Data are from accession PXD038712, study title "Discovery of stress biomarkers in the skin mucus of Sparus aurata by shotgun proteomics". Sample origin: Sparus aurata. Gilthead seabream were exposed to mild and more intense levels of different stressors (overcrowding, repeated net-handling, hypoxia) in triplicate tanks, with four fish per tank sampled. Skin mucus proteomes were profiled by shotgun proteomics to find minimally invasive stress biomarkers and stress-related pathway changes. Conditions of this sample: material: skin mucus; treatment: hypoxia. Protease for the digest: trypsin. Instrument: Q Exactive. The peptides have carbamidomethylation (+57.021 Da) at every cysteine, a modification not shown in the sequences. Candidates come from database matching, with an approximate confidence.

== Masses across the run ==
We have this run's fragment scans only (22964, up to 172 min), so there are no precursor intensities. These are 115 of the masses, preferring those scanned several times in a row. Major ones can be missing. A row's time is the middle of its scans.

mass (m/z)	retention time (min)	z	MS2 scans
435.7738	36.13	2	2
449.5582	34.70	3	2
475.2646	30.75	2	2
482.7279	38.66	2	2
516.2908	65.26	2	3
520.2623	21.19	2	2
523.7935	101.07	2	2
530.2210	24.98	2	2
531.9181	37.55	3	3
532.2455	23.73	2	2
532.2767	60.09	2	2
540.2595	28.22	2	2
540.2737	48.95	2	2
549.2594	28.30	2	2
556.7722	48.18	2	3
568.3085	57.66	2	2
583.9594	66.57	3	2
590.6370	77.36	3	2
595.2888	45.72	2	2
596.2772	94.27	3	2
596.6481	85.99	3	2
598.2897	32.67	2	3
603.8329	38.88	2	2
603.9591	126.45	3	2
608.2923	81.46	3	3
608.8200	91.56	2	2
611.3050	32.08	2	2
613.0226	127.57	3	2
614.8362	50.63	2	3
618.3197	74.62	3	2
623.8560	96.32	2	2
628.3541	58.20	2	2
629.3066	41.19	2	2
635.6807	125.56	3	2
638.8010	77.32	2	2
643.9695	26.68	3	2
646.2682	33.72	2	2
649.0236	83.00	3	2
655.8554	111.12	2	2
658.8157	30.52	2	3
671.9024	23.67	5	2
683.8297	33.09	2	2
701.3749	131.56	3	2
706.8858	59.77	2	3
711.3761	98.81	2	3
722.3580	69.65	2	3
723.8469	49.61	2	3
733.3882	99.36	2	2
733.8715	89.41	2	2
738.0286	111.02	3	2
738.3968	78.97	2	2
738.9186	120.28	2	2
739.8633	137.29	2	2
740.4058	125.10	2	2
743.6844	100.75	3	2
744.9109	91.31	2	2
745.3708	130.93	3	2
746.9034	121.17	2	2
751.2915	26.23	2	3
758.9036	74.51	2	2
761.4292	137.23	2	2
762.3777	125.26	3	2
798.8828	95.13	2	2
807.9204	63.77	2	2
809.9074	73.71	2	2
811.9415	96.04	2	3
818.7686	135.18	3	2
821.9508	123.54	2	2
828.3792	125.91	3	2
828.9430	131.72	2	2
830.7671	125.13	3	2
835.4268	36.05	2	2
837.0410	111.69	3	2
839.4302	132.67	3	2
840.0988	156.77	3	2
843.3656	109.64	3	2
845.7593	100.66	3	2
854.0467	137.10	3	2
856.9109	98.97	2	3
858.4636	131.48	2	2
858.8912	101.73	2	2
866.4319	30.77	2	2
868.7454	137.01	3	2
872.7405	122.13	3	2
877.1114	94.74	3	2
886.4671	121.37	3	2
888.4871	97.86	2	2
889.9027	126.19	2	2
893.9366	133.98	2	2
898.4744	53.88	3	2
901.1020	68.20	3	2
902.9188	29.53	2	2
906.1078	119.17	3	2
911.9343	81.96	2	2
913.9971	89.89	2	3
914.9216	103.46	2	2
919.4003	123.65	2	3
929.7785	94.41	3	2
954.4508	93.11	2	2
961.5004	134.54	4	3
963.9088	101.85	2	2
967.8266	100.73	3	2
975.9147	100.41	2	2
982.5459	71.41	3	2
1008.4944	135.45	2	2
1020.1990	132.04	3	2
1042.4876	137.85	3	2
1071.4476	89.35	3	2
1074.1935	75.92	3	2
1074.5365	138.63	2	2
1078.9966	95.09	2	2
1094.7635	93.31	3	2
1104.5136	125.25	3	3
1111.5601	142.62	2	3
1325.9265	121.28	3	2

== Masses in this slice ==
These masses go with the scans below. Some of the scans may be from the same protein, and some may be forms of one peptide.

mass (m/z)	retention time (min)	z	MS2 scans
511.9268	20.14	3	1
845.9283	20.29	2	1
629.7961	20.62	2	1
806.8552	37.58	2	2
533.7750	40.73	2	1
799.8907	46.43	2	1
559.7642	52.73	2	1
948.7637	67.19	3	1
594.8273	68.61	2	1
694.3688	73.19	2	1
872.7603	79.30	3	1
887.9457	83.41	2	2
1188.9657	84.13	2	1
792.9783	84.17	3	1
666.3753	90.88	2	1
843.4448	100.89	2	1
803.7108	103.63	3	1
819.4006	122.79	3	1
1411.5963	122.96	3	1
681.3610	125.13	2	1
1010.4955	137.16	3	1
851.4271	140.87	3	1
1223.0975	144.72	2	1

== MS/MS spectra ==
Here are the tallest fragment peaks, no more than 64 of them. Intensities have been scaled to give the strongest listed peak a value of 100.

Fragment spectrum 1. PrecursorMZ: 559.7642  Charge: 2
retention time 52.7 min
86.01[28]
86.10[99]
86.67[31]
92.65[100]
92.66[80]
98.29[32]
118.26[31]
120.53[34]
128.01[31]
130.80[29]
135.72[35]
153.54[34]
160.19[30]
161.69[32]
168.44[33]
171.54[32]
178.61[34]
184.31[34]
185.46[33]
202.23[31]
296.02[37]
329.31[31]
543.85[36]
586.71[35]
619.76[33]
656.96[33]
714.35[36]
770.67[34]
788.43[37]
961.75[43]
Putative peptide: EM[+15.9949]KSMVSYK
Match probability: 45%
Source protein: Choline transporter-like protein (SLC44A1, A0A671X8W3), if the peptide is right
Ion assignments:
y6 714.35

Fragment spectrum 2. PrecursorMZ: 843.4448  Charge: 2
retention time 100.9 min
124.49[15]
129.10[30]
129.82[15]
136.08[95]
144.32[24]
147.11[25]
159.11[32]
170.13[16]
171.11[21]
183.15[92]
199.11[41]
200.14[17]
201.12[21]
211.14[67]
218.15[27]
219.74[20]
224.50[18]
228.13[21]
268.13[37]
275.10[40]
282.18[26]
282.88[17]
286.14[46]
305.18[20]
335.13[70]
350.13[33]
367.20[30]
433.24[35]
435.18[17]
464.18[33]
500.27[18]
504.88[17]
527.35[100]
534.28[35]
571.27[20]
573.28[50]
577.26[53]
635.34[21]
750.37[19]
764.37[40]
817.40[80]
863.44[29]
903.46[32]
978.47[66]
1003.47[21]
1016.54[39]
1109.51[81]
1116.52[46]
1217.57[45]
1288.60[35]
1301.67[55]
Putative peptide: TPSVGEVLCTDPLVAK
Match probability: 99%
Source protein: Succinate-semialdehyde dehydrogenase (ALDH5A1, A0A671WHH4)
Ion assignments:
y1-H2O 129.10
y1 147.11
a2 171.11
b2 199.11
y2-H2O 200.14
y2-NH3 201.12
y2 218.15
b3-H2O 268.13
b3 286.14
b4-H2O 367.20
y5 527.35
b6 571.27
y8 903.46
y9 1016.54
y12 1301.67

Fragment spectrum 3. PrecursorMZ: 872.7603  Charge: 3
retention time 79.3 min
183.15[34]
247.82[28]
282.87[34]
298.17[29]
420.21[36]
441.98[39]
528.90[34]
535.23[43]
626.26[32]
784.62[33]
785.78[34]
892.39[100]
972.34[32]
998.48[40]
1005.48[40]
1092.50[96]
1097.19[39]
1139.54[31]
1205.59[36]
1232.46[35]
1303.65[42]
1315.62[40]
Putative peptide: ASSSVSIAHSASATGPISIDEIDTDGK
Match probability: 90%
Source protein: Lamin B1 (LMNB1, A0A671VN47)
Ion assignments:
PIS internal 298.17
y4 420.21
y5 535.23
y8 892.39
b11 998.48
y9 1005.48
y10 1092.50
y11 1205.59

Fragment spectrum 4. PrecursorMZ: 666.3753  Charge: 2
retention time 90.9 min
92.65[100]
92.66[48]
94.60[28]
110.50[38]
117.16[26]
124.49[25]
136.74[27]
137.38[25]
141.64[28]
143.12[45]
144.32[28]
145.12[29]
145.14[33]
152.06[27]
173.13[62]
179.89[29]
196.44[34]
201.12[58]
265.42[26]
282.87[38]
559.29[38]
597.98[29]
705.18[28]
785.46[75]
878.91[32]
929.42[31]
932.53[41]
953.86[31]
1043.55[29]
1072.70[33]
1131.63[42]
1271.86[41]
Putative peptide: TVAQFLLGQQAR
Match probability: 90%
Source protein: Elongation factor Ts, mitochondrial (TSFM, A0A671TIF7)
Ion assignments:
a2 173.13
b2 201.12
y5 559.29
y7 785.46
y8 932.53
y9-NH3 1043.55
y10 1131.63

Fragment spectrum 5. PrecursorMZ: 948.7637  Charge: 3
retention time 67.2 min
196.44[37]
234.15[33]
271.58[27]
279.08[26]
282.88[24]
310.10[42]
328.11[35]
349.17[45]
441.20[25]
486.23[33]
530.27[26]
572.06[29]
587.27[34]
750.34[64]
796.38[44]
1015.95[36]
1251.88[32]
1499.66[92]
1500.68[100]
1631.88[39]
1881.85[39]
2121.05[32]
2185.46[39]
Putative peptide: EDTLQNISTDDLPDSASQTAQQHDSK
Match probability: 60%
Source protein: GTPase-activating protein and VPS9 domain-containing protein 1 (GAPVD1, A0A671UMW0), if the peptide is right
Ion assignments:
y2 234.15
b3-H2O 328.11
y3 349.17
b4-H2O 441.20
y4 486.23
b5 587.27
y14^2 750.34
b7-H2O 796.38
y19^2 1015.95
y14 1499.66
y14 13C 1500.68

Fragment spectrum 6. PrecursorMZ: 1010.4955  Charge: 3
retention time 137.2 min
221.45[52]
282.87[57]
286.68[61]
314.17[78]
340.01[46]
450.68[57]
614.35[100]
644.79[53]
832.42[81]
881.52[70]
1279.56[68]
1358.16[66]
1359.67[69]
Putative peptide: EAIESPVSFLALHNQISNMDSMPELQK with an M+1 precursor
Match probability: 60%
Source protein: ATP-dependent helicase RENT1 (UPF1, A0A671V5Z6), if the peptide is right
Ion assignments:
b3 314.17
y5 614.35
y7 832.42
y11 1279.56
y24^2 1358.16

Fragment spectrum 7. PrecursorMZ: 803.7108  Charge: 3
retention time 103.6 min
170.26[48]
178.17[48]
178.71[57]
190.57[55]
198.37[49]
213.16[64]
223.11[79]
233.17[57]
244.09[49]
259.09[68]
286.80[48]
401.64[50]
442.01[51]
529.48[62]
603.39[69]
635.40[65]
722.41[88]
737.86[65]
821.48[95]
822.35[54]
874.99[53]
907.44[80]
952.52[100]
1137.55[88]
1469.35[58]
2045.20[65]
Putative peptide: FICLHNGGDEDQAMVGYEIIK
Match probability: 60%
Source protein: Lamin B1 (LMNB1, A0A671VN47), if the peptide is right
Ion assignments:
a2 233.17
y6 722.41
y7 821.48
y8 952.52

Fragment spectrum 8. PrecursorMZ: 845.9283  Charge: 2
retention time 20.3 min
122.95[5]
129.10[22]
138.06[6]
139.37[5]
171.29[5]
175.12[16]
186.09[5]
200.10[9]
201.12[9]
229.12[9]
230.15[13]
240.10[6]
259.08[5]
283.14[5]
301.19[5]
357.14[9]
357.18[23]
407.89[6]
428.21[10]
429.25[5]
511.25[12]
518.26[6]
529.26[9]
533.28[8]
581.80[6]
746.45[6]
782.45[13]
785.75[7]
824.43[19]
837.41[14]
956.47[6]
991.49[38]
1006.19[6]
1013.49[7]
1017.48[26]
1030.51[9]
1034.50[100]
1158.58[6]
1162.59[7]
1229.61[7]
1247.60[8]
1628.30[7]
Putative peptide: VEQATKPQFESGGR[+0.9840]R
Match probability: 85%
Source protein: RNA binding motif protein X-linked (rbmx, A0A671UZJ1)
Ion assignments:
y1 175.12
QA internal 200.10
a2 201.12
b2 229.12
TK internal 230.15
ATK internal 301.19
b3 357.18
b4 428.21
QATK internal 429.25
b5-H2O 511.25
b5 529.26
y5 533.28
y10^2 581.80
precursor-NH3^2 837.41
y9-NH3 1017.48
y9 1034.50
b10 1158.58
y10 1162.59

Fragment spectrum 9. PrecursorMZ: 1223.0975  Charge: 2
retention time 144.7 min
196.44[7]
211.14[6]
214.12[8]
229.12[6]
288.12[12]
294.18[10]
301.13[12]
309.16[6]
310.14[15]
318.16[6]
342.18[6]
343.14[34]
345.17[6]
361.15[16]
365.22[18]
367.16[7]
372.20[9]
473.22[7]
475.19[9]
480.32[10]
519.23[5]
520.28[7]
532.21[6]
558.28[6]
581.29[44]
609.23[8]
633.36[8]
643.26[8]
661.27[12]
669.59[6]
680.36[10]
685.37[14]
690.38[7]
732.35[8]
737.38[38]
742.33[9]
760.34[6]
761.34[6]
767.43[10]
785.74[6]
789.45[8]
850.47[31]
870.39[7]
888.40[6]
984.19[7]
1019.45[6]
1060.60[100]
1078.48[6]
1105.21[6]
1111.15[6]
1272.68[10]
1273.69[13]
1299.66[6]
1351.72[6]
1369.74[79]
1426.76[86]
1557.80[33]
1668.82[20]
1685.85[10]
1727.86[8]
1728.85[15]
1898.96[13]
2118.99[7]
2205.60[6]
Putative peptide: SSWWGGVQMGPPDPILGVSEAFK
Match probability: 99%
Source protein: Aspartate aminotransferase (GOT2, A0A671UCE4)
Ion assignments:
PI internal 211.14
GGV internal 214.12
SEA internal 288.12
y2 294.18
WGG internal 301.13
PPD internal 310.14
GGVQ internal 342.18
b3-H2O 343.14
b3 361.15
y3 365.22
GPPD internal 367.16
PILGV internal 480.32
PPDPI internal 520.28
y5 581.29
PPDPIL internal 633.36
b6-H2O 643.26
b6 661.27
y6 680.36
y13^2 685.37
a7 732.35
y7 737.38
b7-H2O 742.33
b7 760.34
y8 850.47
b8-H2O 870.39
b8 888.40
b9 1019.45
y10 1060.60
y12 1272.68
y12 13C 1273.69
y13-H2O 1351.72
y13 1369.74
y14 1426.76
y15 1557.80
y16-NH3 1668.82
y16 1685.85
y19 1898.96

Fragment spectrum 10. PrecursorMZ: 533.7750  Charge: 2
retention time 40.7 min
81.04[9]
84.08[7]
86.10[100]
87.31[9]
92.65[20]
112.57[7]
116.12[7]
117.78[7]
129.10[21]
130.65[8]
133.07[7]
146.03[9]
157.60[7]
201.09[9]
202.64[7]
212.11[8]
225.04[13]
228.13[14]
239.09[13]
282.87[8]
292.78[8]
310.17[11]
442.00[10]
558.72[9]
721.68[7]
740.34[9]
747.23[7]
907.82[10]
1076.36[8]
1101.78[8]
Putative peptide: IGGVDDTVYK
Match probability: 90%
Source protein: Uncharacterized protein (A0A671UJV1)
Ion assignments:
imm. K-NH3 84.08
imm. L/I 86.10
y1-H2O 129.10
b3 228.13
y2 310.17
y6 740.34

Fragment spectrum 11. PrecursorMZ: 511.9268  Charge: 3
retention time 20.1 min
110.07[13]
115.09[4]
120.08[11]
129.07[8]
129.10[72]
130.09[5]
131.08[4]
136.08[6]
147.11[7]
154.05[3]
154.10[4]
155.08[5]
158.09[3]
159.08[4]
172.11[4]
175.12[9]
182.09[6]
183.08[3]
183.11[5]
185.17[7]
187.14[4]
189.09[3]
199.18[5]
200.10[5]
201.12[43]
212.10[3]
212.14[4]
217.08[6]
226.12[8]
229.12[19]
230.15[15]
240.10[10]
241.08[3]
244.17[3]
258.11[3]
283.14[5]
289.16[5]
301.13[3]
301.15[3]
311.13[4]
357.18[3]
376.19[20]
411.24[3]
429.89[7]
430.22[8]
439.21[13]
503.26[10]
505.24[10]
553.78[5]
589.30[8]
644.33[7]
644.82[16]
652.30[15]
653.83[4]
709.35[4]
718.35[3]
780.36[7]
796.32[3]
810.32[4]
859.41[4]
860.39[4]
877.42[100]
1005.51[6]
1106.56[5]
Compared with scan 8, the neutral mass is about 157.08 Da lighter. Shared peaks include scan 8's b2, b3 and y1. Moved by the same mass, divided by the ion's charge: scan 8's y5 to 376.19 (y4 here), y9 to 877.42 (y8 here), y10 to 1005.51 (y9 here), y10^2 to 503.26 (y9^2 here).
Putative peptide: VEQATKPQFESGGR
Match probability: 99%
Source protein: RNA binding motif protein X-linked (rbmx, A0A671UZJ1)
Ion assignments:
imm. F 120.08
y1-NH3 158.09
QA-CO internal 172.11
y1 175.12
ES-CO internal 189.09
QA internal 200.10
a2 201.12
TK-H2O internal 212.14
ES internal 217.08
PQ internal 226.12
b2 229.12
TK internal 230.15
EQ-H2O internal 240.10
EQ internal 258.11
QAT-H2O internal 283.14
y3 289.16
QAT internal 301.15
b3 357.18
y4 376.19
y8^2 439.21
y9^2 503.26
y5 505.24
y10^2 553.78
y11^2 589.30
y12-H2O^2 644.33
y12-NH3^2 644.82
y6 652.30
y7 780.36
y8-H2O 859.41
y8-NH3 860.39
y8 877.42
y9 1005.51
y10 1106.56

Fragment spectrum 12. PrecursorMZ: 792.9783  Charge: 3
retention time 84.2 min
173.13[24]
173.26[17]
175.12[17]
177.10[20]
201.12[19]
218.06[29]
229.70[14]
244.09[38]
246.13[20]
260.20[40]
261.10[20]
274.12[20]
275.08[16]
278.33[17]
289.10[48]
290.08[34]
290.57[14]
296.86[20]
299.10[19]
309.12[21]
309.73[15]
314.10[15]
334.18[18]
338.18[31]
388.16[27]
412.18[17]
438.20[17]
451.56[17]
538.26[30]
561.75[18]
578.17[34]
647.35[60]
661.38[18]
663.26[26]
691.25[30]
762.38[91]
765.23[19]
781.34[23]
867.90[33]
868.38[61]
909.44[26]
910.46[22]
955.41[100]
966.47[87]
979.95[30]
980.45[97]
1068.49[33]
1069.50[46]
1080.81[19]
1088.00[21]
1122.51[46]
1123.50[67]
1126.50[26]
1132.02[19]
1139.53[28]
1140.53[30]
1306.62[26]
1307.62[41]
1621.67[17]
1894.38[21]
Putative peptide: AGCECLNESDDCGFDNCLIK
Match probability: 90%
Source protein: Thioredoxin-like 1 (TXNL1, A0A671V7N9)
Ion assignments:
y2 260.20
a3 261.10
b3 289.10
CLN internal 388.16
b5 578.17
y5 647.35
a6 663.26
b6 691.25
y6 762.38
y7 909.44
y8 966.47
y9 1126.50

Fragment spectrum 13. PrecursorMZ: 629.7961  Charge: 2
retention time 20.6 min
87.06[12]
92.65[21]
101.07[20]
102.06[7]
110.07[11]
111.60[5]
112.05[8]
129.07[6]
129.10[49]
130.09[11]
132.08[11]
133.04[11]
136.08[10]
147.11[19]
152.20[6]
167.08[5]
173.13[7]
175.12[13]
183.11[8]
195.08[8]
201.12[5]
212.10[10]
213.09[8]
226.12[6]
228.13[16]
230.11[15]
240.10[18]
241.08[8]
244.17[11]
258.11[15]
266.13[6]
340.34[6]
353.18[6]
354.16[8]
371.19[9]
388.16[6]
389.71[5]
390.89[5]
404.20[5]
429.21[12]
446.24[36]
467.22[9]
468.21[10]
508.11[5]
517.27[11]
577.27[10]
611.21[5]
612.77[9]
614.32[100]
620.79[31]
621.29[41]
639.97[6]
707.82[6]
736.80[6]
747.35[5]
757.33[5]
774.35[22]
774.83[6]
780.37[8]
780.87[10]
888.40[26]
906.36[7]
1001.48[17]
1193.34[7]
Putative peptide: QELNCPAPSRS
Match probability: 99%
Source protein: Complement C3-like (LOC115582832, A0A671XQY0)
Ion assignments:
imm. N 87.06
a1 101.07
imm. E 102.06
imm. C(cam) 133.04
LN internal 228.13
a2 230.11
b2-H2O 240.10
b2-NH3 241.08
b2 258.11
b3-H2O 353.18
b3-NH3 354.16
b3 371.19
LNC internal 388.16
y4-NH3 429.21
y4 446.24
b4-H2O 467.22
b4-NH3 468.21
y5 517.27
b10^2 577.27
y6 614.32
precursor-H2O^2 620.79
precursor-H2O^2 13C 621.29
y7-NH3 757.33
y7 774.35
y8 888.40
y9 1001.48

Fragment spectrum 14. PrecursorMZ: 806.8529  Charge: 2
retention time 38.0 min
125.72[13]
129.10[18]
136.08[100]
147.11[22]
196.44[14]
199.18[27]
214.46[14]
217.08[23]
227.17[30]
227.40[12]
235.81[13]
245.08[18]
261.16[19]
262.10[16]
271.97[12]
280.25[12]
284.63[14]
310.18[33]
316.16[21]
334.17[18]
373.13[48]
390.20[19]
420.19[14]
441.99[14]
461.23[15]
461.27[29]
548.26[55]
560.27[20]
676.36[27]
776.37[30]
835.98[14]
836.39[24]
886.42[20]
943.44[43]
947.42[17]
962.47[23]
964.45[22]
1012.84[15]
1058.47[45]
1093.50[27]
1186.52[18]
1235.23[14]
Putative peptide: DEQFEQCSQSLNK
Match probability: 99%
Source protein: Bridging integrator 2b (bin2b, A0A671V3D0)
Ion assignments:
y1-H2O 129.10
y1 147.11
a2 217.08
b2 245.08
y2 261.16
b3 373.13
y4 461.27
y6 676.36
y7 836.39
y8-NH3 947.42
y8 964.45
y9 1093.50

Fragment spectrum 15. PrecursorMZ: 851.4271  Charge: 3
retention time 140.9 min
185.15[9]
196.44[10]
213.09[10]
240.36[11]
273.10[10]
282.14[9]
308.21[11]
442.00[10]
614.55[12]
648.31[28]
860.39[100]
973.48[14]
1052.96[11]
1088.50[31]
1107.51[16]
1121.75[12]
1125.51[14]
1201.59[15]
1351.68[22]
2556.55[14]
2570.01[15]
Putative peptide: SVSVDLNHDASLLIDIPDALCER
Match probability: 90%
Source protein: Sorting nexin (SNX5, A0A671YP77)
Ion assignments:
PD internal 213.09
y5 648.31
y7 860.39
y8 973.48
y9 1088.50
b11-H2O 1107.51
b11 1125.51
y10 1201.59
b13 1351.68

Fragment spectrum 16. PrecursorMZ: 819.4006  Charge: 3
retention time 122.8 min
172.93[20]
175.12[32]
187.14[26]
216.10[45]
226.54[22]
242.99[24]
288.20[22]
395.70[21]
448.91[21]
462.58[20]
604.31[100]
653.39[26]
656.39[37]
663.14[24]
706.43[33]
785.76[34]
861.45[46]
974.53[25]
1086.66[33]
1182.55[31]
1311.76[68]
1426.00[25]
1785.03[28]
Putative peptide: none found

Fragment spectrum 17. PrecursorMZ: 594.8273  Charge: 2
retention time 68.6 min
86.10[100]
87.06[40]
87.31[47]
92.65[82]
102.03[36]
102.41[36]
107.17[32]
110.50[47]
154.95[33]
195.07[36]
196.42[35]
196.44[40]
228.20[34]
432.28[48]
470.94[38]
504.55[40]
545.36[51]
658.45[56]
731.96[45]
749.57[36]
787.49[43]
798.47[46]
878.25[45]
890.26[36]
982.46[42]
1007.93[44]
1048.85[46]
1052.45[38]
Putative peptide: ASNEEILTALK
Match probability: 90%
Source protein: Nuclear cap binding protein subunit 1 (NCBP1, A0A671UH97)
Ion assignments:
imm. L/I 86.10
imm. N 87.06
y4 432.28
y5 545.36
y6 658.45
y7 787.49

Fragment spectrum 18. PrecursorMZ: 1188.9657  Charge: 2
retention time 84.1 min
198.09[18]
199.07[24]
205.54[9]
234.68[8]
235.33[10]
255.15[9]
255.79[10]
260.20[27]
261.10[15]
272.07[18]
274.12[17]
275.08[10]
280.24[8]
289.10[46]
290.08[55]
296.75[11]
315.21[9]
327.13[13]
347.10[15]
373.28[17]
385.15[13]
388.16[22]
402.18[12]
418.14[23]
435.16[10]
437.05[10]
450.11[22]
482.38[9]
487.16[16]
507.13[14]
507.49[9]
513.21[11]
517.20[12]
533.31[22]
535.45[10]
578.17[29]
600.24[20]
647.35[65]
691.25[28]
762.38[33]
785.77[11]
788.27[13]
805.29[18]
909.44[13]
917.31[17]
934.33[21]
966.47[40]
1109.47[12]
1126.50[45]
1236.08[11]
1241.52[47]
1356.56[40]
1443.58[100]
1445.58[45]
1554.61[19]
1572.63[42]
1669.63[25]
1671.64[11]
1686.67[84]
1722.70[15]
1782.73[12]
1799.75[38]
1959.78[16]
Same neutral mass as scan 12, in a different charge state and at about the same time. The peaks in common include scan 12's b5, b6, y2, y5, y6, y7, y8 and y9.
Putative peptide: AGCECLNESDDCGFDNCLIK
Match probability: 99%
Source protein: Thioredoxin-like 1 (TXNL1, A0A671V7N9)
Ion assignments:
y2 260.20
a3 261.10
CE-H2O internal 272.07
CL internal 274.12
NC internal 275.08
b3 289.10
CE internal 290.08
GCE internal 347.10
y3 373.28
CLN internal 388.16
b4 418.14
CEC internal 450.11
GCEC internal 507.13
ECLN internal 517.20
y4 533.31
b5 578.17
y5 647.35
b6 691.25
y6 762.38
b7-NH3 788.27
b7 805.29
y7 909.44
b8-NH3 917.31
b8 934.33
y8 966.47
y9-NH3 1109.47
y9 1126.50
y10 1241.52
y11 1356.56
y12 1443.58
y13-H2O 1554.61
y13 1572.63
y14-NH3 1669.63
y14 1686.67
y15-NH3 1782.73
y15 1799.75
y16 1959.78

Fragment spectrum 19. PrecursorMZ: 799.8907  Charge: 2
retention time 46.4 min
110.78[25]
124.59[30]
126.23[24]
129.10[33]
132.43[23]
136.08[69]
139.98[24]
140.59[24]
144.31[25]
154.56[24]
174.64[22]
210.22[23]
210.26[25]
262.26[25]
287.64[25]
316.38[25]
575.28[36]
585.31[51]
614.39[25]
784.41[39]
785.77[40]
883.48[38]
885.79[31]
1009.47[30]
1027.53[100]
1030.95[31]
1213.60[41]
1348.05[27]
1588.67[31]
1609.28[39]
Putative peptide: AGEQWGSVQAPQANR
Match probability: 90%
Source protein: ADP-dependent glucokinase (ADPGK, A0A671WY91)
Ion assignments:
y5 585.31
y7 784.41
y8 883.48
y10 1027.53
y11 1213.60

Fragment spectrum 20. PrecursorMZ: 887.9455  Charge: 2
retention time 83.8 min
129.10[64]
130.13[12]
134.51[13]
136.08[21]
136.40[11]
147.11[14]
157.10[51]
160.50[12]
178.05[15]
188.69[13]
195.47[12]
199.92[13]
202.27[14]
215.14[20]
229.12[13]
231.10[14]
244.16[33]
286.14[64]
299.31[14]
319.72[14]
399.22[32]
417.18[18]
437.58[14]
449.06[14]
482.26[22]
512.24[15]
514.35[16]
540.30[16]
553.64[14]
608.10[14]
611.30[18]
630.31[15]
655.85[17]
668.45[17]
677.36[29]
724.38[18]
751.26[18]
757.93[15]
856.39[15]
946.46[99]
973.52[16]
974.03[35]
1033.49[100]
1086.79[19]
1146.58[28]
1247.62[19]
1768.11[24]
Putative peptide: GVEIETISPGDGQTFPK
Match probability: 99%
Source protein: peptidylprolyl isomerase (fkbp1aa, A0A671VVH3)
Ion assignments:
a2 129.10
y1 147.11
b2 157.10
TI internal 215.14
VE internal 229.12
ET internal 231.10
y2 244.16
b3 286.14
b4 399.22
b6-H2O 611.30
y6 677.36
b7-H2O 724.38
y9 946.46
y10 1033.49
y11 1146.58
y12 1247.62

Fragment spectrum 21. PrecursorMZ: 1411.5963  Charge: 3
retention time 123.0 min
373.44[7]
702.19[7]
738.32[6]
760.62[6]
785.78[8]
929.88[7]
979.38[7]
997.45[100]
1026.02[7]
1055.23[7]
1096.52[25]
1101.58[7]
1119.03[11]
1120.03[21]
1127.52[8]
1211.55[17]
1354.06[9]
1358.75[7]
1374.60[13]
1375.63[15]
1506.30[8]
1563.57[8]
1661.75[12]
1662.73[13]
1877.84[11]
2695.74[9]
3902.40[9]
Putative peptide: NEPDNHQSGGPEGEDCAVVNSYSQTWYDVPCSFAYPR
Match probability: 60%
Source protein: C-type lectin domain containing 1 (cldc1, A0A671YLQ2), if the peptide is right
Ion assignments:
b9 979.38
y8 997.45
y9 1096.52
y10 1211.55
y11 1374.60
y13 1661.75

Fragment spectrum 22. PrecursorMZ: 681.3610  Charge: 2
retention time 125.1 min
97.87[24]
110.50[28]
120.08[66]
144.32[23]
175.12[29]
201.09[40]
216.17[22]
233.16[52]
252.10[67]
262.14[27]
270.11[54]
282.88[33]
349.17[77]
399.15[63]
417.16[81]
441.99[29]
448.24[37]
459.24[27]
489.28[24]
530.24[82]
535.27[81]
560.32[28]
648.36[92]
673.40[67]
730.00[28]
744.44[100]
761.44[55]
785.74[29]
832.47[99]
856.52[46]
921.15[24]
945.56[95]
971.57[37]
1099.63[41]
Putative peptide: [+42.0106]-ASSELALLSVSDK
Match probability: 99%
Source protein: Bifunctional purine biosynthesis protein ATIC (ATIC, A0A671WYC6)
Ion assignments:
b2 201.09
y2 262.14
b3-H2O 270.11
y3 349.17
b4-H2O 399.15
b4 417.16
y4 448.24
b5 530.24
y5 535.27
y6 648.36
y7 761.44
y8 832.47
y9 945.56

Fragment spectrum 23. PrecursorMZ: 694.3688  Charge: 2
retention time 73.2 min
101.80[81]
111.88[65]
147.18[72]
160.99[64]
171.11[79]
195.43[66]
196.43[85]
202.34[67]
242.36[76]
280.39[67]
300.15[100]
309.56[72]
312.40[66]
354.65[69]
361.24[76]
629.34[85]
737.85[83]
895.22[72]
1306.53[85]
Putative peptide: VAELEEEVQTLK
Match probability: 90%
Source protein: WD repeat-containing protein 18 (WDR18, A0A671U2A9)
Ion assignments:
b2 171.11
b3 300.15
y3 361.24

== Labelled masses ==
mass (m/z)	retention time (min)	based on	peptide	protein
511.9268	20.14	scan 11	VEQATKPQFESGGR	rbmx
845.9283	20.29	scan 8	VEQATKPQFESGGR[+0.9840]R	rbmx
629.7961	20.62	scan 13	QELNCPAPSRS	Complement C3-like (A0A671XQY0)
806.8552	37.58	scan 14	DEQFEQCSQSLNK	bin2b
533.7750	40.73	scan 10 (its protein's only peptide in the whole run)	IGGVDDTVYK	Uncharacterized protein (A0A671UJV1) (rests on one peptide)
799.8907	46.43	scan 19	AGEQWGSVQAPQANR	ADPGK
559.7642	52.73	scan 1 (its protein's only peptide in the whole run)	EM[+15.9949]KSMVSYK (only a guess)	SLC44A1, if the peptide is right (rests on one peptide)
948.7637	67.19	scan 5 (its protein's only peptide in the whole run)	EDTLQNISTDDLPDSASQTAQQHDSK (uncertain)	GAPVD1, if the peptide is right (rests on one peptide)
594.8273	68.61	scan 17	ASNEEILTALK	NCBP1
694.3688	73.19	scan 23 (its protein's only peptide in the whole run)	VAELEEEVQTLK	WDR18 (rests on one peptide)
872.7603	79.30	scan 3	ASSSVSIAHSASATGPISIDEIDTDGK	LMNB1
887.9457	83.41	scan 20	GVEIETISPGDGQTFPK	fkbp1aa
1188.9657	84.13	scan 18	AGCECLNESDDCGFDNCLIK	TXNL1
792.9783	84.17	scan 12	AGCECLNESDDCGFDNCLIK	TXNL1
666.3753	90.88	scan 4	TVAQFLLGQQAR	TSFM
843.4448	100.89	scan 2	TPSVGEVLCTDPLVAK	ALDH5A1
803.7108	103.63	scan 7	FICLHNGGDEDQAMVGYEIIK (uncertain)	LMNB1, if the peptide is right
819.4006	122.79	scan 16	not assigned	-
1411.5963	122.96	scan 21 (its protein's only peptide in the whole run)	NEPDNHQSGGPEGEDCAVVNSYSQTWYDVPCSFAYPR (uncertain)	cldc1, if the peptide is right (rests on one peptide)
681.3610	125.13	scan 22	[+42.0106]-ASSELALLSVSDK	ATIC
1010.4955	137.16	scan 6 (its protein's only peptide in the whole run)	EAIESPVSFLALHNQISNMDSMPELQK with an M+1 precursor (uncertain)	UPF1, if the peptide is right (rests on one peptide)
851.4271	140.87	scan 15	SVSVDLNHDASLLIDIPDALCER	SNX5
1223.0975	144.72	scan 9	SSWWGGVQMGPPDPILGVSEAFK	GOT2

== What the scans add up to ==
- Scans 8 and 11: 2 peptides of RNA binding motif protein X-linked (rbmx, A0A671UZJ1). These scans cover residues 81-95 of its 392 residues.